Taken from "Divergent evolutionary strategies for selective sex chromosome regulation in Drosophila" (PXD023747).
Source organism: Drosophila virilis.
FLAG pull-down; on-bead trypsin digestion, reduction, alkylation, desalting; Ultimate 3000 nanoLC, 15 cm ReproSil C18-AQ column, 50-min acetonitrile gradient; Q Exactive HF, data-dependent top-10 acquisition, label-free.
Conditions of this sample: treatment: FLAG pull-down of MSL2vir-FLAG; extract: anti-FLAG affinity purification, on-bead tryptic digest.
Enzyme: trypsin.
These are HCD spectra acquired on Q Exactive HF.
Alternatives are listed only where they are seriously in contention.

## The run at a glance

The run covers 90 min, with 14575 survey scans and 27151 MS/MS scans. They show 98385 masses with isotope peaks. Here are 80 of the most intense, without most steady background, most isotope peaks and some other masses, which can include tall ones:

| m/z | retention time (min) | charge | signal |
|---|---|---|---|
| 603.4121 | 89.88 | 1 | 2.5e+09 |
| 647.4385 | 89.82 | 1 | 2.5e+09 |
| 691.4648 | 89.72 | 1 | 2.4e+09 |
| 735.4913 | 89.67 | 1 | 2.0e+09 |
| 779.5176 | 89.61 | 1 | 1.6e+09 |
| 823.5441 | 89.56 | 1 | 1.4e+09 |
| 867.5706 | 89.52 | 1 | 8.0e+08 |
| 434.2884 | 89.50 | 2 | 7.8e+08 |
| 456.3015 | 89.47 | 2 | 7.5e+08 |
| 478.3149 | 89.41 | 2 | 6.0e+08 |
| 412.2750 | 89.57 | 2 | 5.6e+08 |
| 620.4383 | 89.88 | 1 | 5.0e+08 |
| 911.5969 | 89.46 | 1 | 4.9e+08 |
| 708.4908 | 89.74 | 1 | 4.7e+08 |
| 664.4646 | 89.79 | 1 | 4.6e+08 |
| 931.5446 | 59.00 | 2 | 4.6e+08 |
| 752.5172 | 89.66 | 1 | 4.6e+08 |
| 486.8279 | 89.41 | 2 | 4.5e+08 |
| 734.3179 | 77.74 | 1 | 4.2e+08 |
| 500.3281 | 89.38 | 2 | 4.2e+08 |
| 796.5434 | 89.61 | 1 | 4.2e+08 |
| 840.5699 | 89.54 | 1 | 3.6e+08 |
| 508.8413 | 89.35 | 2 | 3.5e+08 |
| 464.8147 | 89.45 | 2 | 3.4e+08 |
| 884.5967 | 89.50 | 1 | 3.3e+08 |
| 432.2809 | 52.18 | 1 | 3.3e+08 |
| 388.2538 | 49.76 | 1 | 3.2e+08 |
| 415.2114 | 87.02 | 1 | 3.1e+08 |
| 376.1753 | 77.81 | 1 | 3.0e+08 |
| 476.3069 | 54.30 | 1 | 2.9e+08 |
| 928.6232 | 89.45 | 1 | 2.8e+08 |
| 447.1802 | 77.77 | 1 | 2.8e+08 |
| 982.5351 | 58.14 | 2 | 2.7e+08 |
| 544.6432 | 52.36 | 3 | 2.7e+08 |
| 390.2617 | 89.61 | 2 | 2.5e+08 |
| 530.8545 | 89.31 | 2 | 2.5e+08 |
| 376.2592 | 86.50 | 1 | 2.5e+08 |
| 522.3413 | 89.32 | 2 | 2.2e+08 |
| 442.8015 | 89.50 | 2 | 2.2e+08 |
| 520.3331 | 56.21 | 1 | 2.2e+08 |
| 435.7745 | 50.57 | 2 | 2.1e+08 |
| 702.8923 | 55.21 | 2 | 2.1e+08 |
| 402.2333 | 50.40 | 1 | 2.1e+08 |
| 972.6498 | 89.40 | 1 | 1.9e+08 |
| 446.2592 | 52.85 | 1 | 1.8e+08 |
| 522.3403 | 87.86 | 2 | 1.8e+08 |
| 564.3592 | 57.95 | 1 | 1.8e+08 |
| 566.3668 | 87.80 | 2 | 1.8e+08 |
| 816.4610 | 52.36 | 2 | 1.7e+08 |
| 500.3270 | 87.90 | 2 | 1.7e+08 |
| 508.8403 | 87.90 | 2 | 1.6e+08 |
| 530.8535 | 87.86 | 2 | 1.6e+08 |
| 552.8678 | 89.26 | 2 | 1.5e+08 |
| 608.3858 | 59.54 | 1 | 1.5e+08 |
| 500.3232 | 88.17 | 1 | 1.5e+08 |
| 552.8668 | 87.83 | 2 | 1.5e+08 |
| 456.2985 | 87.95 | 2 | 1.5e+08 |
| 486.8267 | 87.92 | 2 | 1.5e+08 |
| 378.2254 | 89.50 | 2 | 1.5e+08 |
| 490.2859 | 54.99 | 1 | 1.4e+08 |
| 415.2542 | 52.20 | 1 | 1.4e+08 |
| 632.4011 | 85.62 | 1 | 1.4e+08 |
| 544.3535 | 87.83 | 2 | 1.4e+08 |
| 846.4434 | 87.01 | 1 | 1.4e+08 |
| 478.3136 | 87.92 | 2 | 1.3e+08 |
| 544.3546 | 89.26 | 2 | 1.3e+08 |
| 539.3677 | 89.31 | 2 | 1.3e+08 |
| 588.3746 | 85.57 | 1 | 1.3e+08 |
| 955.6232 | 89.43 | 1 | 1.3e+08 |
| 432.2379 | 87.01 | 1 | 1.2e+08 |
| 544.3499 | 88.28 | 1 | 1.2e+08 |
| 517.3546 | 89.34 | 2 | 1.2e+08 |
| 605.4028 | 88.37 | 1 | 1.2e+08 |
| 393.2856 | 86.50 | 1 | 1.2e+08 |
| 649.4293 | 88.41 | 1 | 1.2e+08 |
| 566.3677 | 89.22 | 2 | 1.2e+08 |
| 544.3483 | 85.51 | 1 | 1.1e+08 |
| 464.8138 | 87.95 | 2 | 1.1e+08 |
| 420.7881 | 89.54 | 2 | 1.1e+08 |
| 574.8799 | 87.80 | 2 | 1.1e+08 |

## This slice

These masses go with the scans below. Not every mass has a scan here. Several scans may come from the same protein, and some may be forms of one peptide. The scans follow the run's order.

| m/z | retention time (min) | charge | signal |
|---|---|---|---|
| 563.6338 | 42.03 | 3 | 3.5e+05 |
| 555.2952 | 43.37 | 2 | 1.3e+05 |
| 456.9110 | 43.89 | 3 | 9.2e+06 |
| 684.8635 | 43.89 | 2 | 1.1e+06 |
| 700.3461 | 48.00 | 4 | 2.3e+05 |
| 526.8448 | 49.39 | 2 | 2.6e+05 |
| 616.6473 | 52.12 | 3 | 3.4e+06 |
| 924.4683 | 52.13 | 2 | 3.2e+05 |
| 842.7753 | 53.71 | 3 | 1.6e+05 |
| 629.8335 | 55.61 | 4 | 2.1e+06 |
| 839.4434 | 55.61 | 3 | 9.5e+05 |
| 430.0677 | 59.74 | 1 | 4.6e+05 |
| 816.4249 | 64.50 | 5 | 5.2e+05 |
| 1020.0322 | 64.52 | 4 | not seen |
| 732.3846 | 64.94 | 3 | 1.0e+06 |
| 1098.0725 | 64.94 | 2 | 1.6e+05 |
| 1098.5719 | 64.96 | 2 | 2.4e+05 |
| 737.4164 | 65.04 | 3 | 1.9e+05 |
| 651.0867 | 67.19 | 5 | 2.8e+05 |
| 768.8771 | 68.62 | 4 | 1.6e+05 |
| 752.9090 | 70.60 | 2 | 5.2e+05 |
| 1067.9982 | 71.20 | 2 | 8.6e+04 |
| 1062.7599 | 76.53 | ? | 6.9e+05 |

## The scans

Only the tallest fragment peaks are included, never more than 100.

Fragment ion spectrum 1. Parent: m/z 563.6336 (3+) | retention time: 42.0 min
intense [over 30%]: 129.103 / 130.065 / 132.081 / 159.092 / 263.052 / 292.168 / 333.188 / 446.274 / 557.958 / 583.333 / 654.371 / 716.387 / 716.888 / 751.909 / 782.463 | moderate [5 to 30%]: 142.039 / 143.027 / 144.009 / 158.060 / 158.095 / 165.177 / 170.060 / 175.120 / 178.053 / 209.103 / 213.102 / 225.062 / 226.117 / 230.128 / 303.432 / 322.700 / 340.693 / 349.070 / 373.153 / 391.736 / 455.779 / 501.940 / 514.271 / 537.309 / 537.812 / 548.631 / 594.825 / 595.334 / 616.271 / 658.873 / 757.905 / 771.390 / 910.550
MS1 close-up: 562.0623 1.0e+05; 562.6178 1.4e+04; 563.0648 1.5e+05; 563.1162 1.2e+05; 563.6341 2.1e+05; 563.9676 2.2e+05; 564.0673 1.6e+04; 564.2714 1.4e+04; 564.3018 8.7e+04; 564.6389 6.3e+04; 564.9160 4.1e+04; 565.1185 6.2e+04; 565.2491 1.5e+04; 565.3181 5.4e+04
Fragment annotation: nothing assigned
Interpretation: not identified

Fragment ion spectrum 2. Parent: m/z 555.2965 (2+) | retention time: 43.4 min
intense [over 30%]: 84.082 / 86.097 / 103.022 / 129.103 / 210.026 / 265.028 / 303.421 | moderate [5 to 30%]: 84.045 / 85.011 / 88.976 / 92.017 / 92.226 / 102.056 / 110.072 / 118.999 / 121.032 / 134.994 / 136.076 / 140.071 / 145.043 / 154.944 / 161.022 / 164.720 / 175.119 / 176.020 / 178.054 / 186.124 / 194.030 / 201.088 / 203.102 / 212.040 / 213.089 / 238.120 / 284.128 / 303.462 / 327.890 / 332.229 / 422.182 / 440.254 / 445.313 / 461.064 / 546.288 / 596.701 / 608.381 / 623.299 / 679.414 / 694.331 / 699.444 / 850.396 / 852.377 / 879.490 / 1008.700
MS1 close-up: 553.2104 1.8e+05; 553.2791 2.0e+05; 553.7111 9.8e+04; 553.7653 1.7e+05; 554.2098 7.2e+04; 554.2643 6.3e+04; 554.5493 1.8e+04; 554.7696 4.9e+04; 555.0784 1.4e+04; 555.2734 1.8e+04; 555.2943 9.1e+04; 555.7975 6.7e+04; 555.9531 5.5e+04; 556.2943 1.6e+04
Fragment annotation: y3 +GKK at 332.23 | y4 +L at 445.31 | y5 +Y at 608.38 | y6 +A at 679.41 | y8 +AE at 879.49 | y8^2 at 440.25 | y1-H2O at 129.10 | b2-H2O at 213.09 | b3-H2O at 284.13 | a1 at 102.06 | a2 at 203.10 | precursor-H2O^2 at 546.29 | E-H2O immonium at 84.05 | K-NH3 immonium at 84.08 | L/I immonium at 86.10 | Y immonium at 136.08
Interpretation: ETAEAYLGKK
How sure: 0.90

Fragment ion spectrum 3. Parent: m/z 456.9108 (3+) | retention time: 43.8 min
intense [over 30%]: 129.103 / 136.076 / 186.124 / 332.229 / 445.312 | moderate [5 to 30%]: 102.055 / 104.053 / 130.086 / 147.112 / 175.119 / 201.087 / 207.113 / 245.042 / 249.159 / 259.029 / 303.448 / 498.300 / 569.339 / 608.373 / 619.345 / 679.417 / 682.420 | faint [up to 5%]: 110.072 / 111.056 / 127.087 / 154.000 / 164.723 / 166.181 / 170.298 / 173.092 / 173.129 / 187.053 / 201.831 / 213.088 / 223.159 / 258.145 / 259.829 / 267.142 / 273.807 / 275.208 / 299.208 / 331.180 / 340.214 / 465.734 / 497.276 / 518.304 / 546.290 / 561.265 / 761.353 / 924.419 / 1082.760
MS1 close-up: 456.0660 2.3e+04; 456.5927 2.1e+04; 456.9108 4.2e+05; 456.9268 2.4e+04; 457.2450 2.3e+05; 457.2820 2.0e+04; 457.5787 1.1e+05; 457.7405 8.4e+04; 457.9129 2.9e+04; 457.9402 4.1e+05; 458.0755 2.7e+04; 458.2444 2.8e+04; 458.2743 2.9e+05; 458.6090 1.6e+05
Relative to scan 2, the neutral mass is about 259.13 Da heavier. The peaks in common include that scan's y3, y4, y5 and y6.
Fragment annotation: y1 +K at 147.11 | y2 +K at 275.21 | y3 +G at 332.23 | y4 +L at 445.31 | y4^2 at 223.16 | y5 +Y at 608.37 | y6 +A at 679.42 | y6^2 at 340.21 | y11^2 at 619.35 | b5 at 561.27 | b7 +EA at 761.35 | b8 +Y at 924.42 | y1-H2O at 129.10 | y1-NH3 at 130.09 | y10-H2O^2 at 546.29 | int(TA) at 173.09 | int(GK) at 186.12 | int(AE) at 201.09 | int(KE) at 258.15 | int(LGK) at 299.21 | E immonium at 102.06 | M immonium at 104.05 | Y immonium at 136.08
Interpretation: MKETAEAYLGKK
How sure: 0.99

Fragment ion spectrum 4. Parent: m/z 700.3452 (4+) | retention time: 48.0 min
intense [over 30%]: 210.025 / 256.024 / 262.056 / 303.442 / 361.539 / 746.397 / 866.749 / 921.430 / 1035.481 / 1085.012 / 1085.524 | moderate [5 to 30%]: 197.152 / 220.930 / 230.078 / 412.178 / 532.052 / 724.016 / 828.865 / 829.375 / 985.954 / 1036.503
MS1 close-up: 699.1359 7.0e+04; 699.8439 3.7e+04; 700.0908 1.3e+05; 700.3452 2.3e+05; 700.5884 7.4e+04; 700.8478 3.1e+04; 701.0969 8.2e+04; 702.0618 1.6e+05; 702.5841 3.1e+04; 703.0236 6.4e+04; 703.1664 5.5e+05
Fragment annotation: y6 at 746.40 | y13^2 at 828.87 | y15^2 +GK at 921.43 | y16^2 +E at 985.95 | y17^2 +V at 1035.48 | y18^2 +V at 1085.01 | y22^3 at 866.75 | b19-H2O^2 at 1085.52
Interpretation: VVDNSIVVEGKHEEREDDHGYITR picked at isotope +2
How sure: 0.85
Also possible: VVDN(deam)SIVVEGKHEEREDDHGYITR picked at isotope +1 - 0.05
The extra dalton could be deamidation or an isotope peak.

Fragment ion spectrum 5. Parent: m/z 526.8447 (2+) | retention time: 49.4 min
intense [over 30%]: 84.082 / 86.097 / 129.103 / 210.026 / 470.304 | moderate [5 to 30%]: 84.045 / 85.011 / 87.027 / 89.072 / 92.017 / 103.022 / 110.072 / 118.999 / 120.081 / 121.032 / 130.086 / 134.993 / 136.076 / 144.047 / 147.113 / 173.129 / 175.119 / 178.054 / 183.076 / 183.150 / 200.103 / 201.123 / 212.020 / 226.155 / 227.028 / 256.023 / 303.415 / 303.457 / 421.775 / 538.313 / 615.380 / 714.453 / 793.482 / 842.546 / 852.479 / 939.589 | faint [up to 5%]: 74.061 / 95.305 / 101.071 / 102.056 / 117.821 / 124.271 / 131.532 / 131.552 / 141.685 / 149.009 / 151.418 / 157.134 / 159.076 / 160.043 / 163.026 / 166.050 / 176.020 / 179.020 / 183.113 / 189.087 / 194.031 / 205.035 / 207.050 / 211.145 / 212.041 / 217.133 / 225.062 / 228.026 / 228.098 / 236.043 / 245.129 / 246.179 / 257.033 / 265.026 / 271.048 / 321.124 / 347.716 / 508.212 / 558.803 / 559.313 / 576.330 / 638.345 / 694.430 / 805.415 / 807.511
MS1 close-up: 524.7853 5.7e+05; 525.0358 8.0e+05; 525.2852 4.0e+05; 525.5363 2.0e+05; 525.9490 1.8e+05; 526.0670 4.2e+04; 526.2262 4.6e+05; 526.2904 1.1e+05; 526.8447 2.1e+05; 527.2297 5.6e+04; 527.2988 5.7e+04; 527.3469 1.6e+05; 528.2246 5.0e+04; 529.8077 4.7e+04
Fragment annotation: y1 +K at 147.11 | y2 +V at 246.18 | y5 +QQL at 615.38 | y6 +V at 714.45 | y7 +K at 842.55 | y7^2 at 421.78 | y8 +P at 939.59 | y8^2 at 470.30 | b2 +IP at 211.15 | b6 at 694.43 | b6^2 at 347.72 | b7 +L at 807.51 | y1-H2O at 129.10 | y1-NH3 at 130.09 | a2 at 183.15 | Q-NH3 immonium at 84.05 | K-NH3 immonium at 84.08 | L/I immonium at 86.10 | Q immonium at 101.07
Interpretation: IPKVQQLVK
How sure: 0.99

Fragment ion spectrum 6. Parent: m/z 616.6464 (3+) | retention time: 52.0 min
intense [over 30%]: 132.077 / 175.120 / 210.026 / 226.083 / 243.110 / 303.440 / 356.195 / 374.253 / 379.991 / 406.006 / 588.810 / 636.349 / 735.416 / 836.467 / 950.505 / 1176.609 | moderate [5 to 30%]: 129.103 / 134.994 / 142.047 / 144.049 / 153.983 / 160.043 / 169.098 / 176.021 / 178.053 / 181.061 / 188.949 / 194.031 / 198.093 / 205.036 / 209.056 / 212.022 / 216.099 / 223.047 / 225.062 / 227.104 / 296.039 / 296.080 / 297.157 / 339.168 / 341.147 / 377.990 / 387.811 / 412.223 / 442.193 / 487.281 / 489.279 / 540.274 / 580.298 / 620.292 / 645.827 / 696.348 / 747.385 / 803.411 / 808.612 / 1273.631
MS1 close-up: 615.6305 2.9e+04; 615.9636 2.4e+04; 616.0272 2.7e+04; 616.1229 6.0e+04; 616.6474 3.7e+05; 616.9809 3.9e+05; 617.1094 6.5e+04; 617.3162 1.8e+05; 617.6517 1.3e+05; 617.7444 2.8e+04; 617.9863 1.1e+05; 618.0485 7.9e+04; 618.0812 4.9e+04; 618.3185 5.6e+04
Fragment annotation: y1 +R at 175.12 | y3 +AK at 374.25 | y4 +D at 489.28 | y5 +F at 636.35 | y6 +V at 735.42 | y7 +T at 836.47 | y8 +N at 950.51 | y9^2 +E at 540.27 | y10 +P at 1176.61 | y10^2 at 588.81 | y11^2 +N at 645.83 | y12^2 +T at 696.35 | y14^2 +LT at 803.41 | b2 +NQ at 243.11 | b3 +L at 356.20 | y10-NH3^2 at 580.30 | y11-NH3 at 1273.63 | b2-NH3 at 226.08 | b3-NH3 at 339.17 | int(TN) at 216.10 | int(PE) at 227.10 | int(NPE) at 341.15 | int(TNPE) at 442.19
Interpretation: NQLTTNPENTVFDAKR
How sure: 0.99

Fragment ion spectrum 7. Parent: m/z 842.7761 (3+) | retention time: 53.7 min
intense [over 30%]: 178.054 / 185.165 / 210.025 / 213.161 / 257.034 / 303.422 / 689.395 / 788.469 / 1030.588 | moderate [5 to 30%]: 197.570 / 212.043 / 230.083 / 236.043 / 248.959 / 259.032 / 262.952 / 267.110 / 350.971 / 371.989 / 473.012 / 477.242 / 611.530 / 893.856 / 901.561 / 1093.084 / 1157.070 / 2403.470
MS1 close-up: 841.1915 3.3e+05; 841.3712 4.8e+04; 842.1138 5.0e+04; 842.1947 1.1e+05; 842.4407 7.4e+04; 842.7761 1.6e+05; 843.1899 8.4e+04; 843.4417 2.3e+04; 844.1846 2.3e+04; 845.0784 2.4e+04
Fragment annotation: y5 at 477.24 | y7 +LV at 689.40 | y8 +V at 788.47 | y9 +I at 901.56 | y10 +E at 1030.59 | y21^2 at 1157.07 | b2 +VL at 213.16 | a2 at 185.17
Interpretation: VLEDADMNKKDVHEIVLVGGSTR picked at isotope +1
How sure: 0.90

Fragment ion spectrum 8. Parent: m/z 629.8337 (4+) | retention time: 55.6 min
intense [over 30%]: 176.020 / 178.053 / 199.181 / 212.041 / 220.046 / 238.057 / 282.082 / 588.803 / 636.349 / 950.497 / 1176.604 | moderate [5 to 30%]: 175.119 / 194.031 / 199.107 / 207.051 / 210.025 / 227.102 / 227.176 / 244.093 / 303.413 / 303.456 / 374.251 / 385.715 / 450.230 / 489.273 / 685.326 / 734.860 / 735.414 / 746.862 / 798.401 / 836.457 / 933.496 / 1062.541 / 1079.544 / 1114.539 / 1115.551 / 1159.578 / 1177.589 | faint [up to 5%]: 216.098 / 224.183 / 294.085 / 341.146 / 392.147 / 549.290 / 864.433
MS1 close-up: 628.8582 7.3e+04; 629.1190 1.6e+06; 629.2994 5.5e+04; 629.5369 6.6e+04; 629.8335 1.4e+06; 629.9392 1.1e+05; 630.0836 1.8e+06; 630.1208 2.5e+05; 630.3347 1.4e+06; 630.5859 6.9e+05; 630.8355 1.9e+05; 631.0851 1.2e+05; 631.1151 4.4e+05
Relative to scan 6, this peptide measures about 668.39 Da heavier. The peaks in common include scan 6's y3, y4, y5, y6, y7, y8, y10 and y10^2.
Fragment annotation: y1 +R at 175.12 | y3 +AK at 374.25 | y4 +D at 489.27 | y5 +F at 636.35 | y6 +V at 735.41 | y7 +T at 836.46 | y8 +N at 950.50 | y9 +E at 1079.54 | y10 +P at 1176.60 | y10^2 at 588.80 | y13^2 +TTN at 746.86 | b2 +LI at 227.18 | y8-NH3 at 933.50 | y9-NH3 at 1062.54 | y10-NH3 at 1159.58 | a2 at 199.18 | int(PE-CO) at 199.11 | int(TN) at 216.10 | int(PE) at 227.10 | int(EN) at 244.09 | int(NPE) at 341.15
Interpretation: LIGDAAKNQLTTNPENTVFDAKR
How sure: 0.99

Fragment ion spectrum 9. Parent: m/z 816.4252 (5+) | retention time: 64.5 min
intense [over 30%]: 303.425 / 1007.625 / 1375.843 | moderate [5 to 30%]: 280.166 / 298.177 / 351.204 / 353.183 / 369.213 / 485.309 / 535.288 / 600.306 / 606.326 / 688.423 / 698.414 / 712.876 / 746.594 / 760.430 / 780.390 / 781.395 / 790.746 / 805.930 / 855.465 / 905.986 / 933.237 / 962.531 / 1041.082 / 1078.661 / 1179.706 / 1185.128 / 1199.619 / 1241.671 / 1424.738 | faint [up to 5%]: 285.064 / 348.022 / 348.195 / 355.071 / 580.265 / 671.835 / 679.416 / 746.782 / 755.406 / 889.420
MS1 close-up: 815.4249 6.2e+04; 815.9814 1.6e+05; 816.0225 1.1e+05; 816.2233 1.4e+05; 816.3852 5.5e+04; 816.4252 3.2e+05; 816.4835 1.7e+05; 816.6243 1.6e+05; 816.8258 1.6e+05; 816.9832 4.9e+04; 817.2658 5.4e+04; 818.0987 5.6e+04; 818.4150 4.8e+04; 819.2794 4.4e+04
Fragment annotation: y11 at 1199.62 | y11^2 at 600.31 | y13 +PK at 1424.74 | y13^2 at 712.88 | y15^2 +SV at 805.93 | y16^2 +V at 855.47 | y17^2 +T at 905.99 | y18^2 +L at 962.53 | y23^2 at 1185.13 | y24^2 +L at 1241.67 | b3 +YAL at 348.20 | b17-NH3^2 at 889.42
Interpretation: YALPQGYEADKVASTLSSDGVLTVSVPKPAAIEDKGNER picked at isotope +2
How sure: 0.60

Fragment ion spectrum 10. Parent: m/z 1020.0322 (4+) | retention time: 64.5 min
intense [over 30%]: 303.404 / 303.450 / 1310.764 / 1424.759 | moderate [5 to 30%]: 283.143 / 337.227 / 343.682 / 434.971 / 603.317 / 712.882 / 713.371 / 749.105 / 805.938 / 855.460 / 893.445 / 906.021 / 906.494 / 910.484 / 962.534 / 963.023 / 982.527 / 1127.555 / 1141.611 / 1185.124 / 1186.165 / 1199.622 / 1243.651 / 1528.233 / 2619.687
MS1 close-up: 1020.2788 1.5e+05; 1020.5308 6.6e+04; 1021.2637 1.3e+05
Fragment annotation: y5 at 603.32 | y11 at 1199.62 | y13 +PK at 1424.76 | y13^2 at 712.88 | y15^2 +SV at 805.94 | y16^2 +V at 855.46 | y18^2 +LT at 962.53 | y22^2 at 1141.61 | y23^2 +S at 1185.12 | y36^3 at 1243.65 | int(PQG) at 283.14
Interpretation: YALPQGYEADKVASTLSSDGVLTVSVPKPAAIEDKGNER picked at isotope +1
How sure: 0.60

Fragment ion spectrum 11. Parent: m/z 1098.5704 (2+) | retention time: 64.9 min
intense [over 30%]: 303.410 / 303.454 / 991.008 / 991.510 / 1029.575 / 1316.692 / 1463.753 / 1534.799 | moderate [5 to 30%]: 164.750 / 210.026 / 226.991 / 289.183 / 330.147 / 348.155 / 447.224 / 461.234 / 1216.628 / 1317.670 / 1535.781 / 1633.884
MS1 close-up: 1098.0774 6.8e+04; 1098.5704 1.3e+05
Fragment annotation: y3 +AAK at 289.18 | y5 +GD at 461.23 | y10 at 1029.58 | y13 +TAD at 1316.69 | y14 +F at 1463.75 | y15 +A at 1534.80 | y16 +V at 1633.88 | y19^2 +PSY at 991.01 | int(PSY-H2O) at 330.15 | int(PSY) at 348.16 | int(PSYV) at 447.22 | y19^2+i at 991.51
Interpretation: ITPSYVAFTADGERLIGDAAK picked at isotope +1
How sure: 0.90

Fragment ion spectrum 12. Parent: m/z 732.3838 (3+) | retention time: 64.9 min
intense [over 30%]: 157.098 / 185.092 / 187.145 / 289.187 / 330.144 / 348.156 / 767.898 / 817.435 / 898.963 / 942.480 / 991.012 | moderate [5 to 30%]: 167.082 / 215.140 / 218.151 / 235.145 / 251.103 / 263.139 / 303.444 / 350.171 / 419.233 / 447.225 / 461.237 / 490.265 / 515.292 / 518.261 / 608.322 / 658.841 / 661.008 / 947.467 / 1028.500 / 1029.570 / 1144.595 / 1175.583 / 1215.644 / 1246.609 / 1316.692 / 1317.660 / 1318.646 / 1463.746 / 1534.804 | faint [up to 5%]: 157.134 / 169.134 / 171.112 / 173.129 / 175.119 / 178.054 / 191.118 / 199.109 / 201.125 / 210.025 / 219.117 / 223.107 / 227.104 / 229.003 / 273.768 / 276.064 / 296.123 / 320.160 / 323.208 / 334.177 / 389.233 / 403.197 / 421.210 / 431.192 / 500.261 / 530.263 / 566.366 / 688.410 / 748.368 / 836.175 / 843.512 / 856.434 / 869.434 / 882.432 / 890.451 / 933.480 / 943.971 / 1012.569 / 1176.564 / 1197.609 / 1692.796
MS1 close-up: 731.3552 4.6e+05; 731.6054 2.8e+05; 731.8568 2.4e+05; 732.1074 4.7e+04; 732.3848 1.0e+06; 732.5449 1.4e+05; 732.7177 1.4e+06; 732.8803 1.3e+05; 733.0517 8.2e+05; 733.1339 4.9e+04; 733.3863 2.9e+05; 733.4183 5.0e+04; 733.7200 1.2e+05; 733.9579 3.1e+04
Fragment annotation: y2 +AK at 218.15 | y3 +A at 289.19 | y5 +GD at 461.24 | y8 +RLI at 843.51 | y10 +GE at 1029.57 | y10^2 at 515.29 | y11 +D at 1144.60 | y12 +A at 1215.64 | y12^2 at 608.32 | y13 +T at 1316.69 | y13^2 at 658.84 | y14 +F at 1463.75 | y15 +A at 1534.80 | y15^2 at 767.90 | y16^2 +V at 817.44 | y17^2 +Y at 898.96 | y18^2 +S at 942.48 | y19^2 +P at 991.01 | y19^3 at 661.01 | b2 +IT at 215.14 | y2-NH3 at 201.13 | y12-H2O at 1197.61 | y17-NH3^2 at 890.45 | y18-H2O^2 at 933.48 | a2 at 187.15 | int(PS-CO) at 157.10 | int(PS-H2O) at 167.08 | int(VA) at 171.11 | int(PS) at 185.09 | int(TP) at 199.11 | int(SY-CO) at 223.11 | int(YV-CO) at 235.15 | int(SY) at 251.10 | int(YV) at 263.14 | int(AFT) at 320.16 | int(PSY-H2O) at 330.14 | int(YVA) at 334.18 | int(PSY) at 348.16 | int(SYV) at 350.17 | int(VAFT) at 419.23 | int(SYVA) at 421.21 | int(PSYV) at 447.23 | int(PSYVA) at 518.26
Interpretation: ITPSYVAFTADGERLIGDAAK
How sure: 0.99

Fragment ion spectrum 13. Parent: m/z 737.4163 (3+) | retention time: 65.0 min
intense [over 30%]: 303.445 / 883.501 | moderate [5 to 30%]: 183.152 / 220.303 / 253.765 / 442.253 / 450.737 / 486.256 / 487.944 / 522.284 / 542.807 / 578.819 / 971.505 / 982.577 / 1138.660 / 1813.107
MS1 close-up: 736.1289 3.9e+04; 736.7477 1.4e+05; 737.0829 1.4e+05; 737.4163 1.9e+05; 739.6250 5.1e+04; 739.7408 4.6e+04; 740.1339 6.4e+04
Fragment annotation: y7 at 883.50 | y7^2 at 442.25 | y8 +V at 982.58 | b7^2 at 450.74 | b8 +A at 971.51 | b8^2 at 486.26
Interpretation: QQRNPYLALAAVPLEQQLR picked at isotope +2
How sure: 0.90

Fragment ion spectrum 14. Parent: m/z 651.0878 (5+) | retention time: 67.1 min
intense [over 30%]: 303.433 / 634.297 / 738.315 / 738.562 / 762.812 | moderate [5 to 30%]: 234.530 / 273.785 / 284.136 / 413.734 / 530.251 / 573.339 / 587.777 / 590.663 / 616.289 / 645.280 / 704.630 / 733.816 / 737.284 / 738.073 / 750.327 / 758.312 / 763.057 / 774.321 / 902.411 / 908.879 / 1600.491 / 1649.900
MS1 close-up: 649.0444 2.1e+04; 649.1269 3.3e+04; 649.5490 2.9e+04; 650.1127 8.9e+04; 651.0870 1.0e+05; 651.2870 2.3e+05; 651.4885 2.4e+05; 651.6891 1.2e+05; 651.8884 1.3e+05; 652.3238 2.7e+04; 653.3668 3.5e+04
Fragment annotation: nothing assigned
Interpretation: unidentified

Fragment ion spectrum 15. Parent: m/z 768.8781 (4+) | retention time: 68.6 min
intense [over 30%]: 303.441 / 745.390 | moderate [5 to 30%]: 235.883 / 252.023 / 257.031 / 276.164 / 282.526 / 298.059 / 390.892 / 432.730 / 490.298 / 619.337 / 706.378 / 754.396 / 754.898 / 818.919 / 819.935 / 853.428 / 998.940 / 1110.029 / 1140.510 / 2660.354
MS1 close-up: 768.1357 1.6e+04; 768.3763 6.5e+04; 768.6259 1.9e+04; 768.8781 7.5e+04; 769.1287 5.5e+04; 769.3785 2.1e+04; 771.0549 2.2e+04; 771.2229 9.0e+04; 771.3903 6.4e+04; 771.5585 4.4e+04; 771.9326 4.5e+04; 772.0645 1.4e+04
Fragment annotation: y2 +TR at 276.16 | y4 +TL at 490.30 | y5 +E at 619.34 | y6 +S at 706.38 | y7 +F at 853.43 | y10 +GDD at 1140.51 | b14^2 at 754.40 | b14-H2O^2 at 745.39 | b15-H2O^2 at 818.92 | b14^2+i at 754.90
Interpretation: ALSGSHQVRIEIESFFEGDDFSETLTR picked at isotope +2
How sure: 0.90

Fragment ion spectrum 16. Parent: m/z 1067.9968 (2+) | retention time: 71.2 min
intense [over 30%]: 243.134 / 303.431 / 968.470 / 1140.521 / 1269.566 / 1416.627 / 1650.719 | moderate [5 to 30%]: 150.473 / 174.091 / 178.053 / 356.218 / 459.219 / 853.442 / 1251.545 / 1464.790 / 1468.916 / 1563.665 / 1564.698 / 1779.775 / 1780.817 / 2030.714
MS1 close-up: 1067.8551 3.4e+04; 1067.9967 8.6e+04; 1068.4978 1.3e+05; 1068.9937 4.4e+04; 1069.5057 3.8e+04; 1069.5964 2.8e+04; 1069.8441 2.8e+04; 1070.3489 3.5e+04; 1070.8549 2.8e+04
Fragment annotation: y7 at 853.44 | y8 +D at 968.47 | y10 +GD at 1140.52 | y11 +E at 1269.57 | y12 +F at 1416.63 | y14 +SF at 1650.72 | y15 +E at 1779.78 | b2 +IE at 243.13 | b3 +I at 356.22 | y11-H2O at 1251.55
Interpretation: IEIESFFEGDDFSETLTR
How sure: 0.90

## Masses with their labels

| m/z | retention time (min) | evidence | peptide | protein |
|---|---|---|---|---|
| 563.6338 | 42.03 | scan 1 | not assigned | - |
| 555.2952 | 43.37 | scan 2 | ETAEAYLGKK | Endoplasmic reticulum chaperone BIP (B4M8B4) |
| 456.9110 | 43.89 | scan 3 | MKETAEAYLGKK | Endoplasmic reticulum chaperone BIP (B4M8B4) |
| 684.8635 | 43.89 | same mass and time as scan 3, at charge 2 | MKETAEAYLGKK | Endoplasmic reticulum chaperone BIP (B4M8B4) |
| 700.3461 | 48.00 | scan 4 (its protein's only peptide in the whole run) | VVDNSIVVEGKHEEREDDHGYITR picked at isotope +2 | SHSP domain-containing protein (B4LGS8) (rests on one peptide) |
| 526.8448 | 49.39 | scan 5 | IPKVQQLVK | Endoplasmic reticulum chaperone BIP (B4M8B4) |
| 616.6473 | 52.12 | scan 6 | NQLTTNPENTVFDAKR | Endoplasmic reticulum chaperone BIP (B4M8B4) |
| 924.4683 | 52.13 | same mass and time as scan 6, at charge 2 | NQLTTNPENTVFDAKR | Endoplasmic reticulum chaperone BIP (B4M8B4) |
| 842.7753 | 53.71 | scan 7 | VLEDADMNKKDVHEIVLVGGSTR picked at isotope +1 | Endoplasmic reticulum chaperone BIP (B4M8B4) |
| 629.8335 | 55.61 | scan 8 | LIGDAAKNQLTTNPENTVFDAKR | Endoplasmic reticulum chaperone BIP (B4M8B4) |
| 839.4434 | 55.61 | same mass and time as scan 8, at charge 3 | LIGDAAKNQLTTNPENTVFDAKR | Endoplasmic reticulum chaperone BIP (B4M8B4) |
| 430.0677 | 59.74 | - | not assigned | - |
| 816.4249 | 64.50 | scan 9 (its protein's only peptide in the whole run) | YALPQGYEADKVASTLSSDGVLTVSVPKPAAIEDKGNER picked at isotope +2 (uncertain) | SHSP domain-containing protein (B4LGS8), if the peptide is right (rests on one peptide) |
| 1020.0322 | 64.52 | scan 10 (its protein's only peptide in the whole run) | YALPQGYEADKVASTLSSDGVLTVSVPKPAAIEDKGNER picked at isotope +1 (uncertain) | SHSP domain-containing protein (B4LGS8), if the peptide is right (rests on one peptide) |
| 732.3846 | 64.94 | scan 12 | ITPSYVAFTADGERLIGDAAK | Endoplasmic reticulum chaperone BIP (B4M8B4) |
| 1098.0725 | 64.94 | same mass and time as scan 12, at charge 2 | ITPSYVAFTADGERLIGDAAK | Endoplasmic reticulum chaperone BIP (B4M8B4) |
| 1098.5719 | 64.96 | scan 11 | ITPSYVAFTADGERLIGDAAK picked at isotope +1 | Endoplasmic reticulum chaperone BIP (B4M8B4) |
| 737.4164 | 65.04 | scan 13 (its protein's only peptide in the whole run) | QQRNPYLALAAVPLEQQLR picked at isotope +2 | SHSP domain-containing protein (B4LGS8) (rests on one peptide) |
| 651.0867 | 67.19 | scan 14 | not assigned | - |
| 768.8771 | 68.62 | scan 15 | ALSGSHQVRIEIESFFEGDDFSETLTR picked at isotope +2 | Endoplasmic reticulum chaperone BIP (B4M8B4) |
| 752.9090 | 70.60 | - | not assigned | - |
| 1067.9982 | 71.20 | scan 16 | IEIESFFEGDDFSETLTR | Endoplasmic reticulum chaperone BIP (B4M8B4) |
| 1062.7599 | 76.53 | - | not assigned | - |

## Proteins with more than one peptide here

- Scans 2, 3, 5, 6, 7, 8, 11, 12, 15 and 16: 9 peptides of Endoplasmic reticulum chaperone BIP (Dvir\GJ16781, B4M8B4). These scans cover residues 62-98, 153-164, 298-324 and 345-376 of its 657 residues.
- Scans 4 and 13: 2 peptides of SHSP domain-containing protein (Dvir\GJ13834, B4LGS8). These scans cover residues 32-50 and 89-112 of its 186 residues. Scans 9 and 10 may belong here too.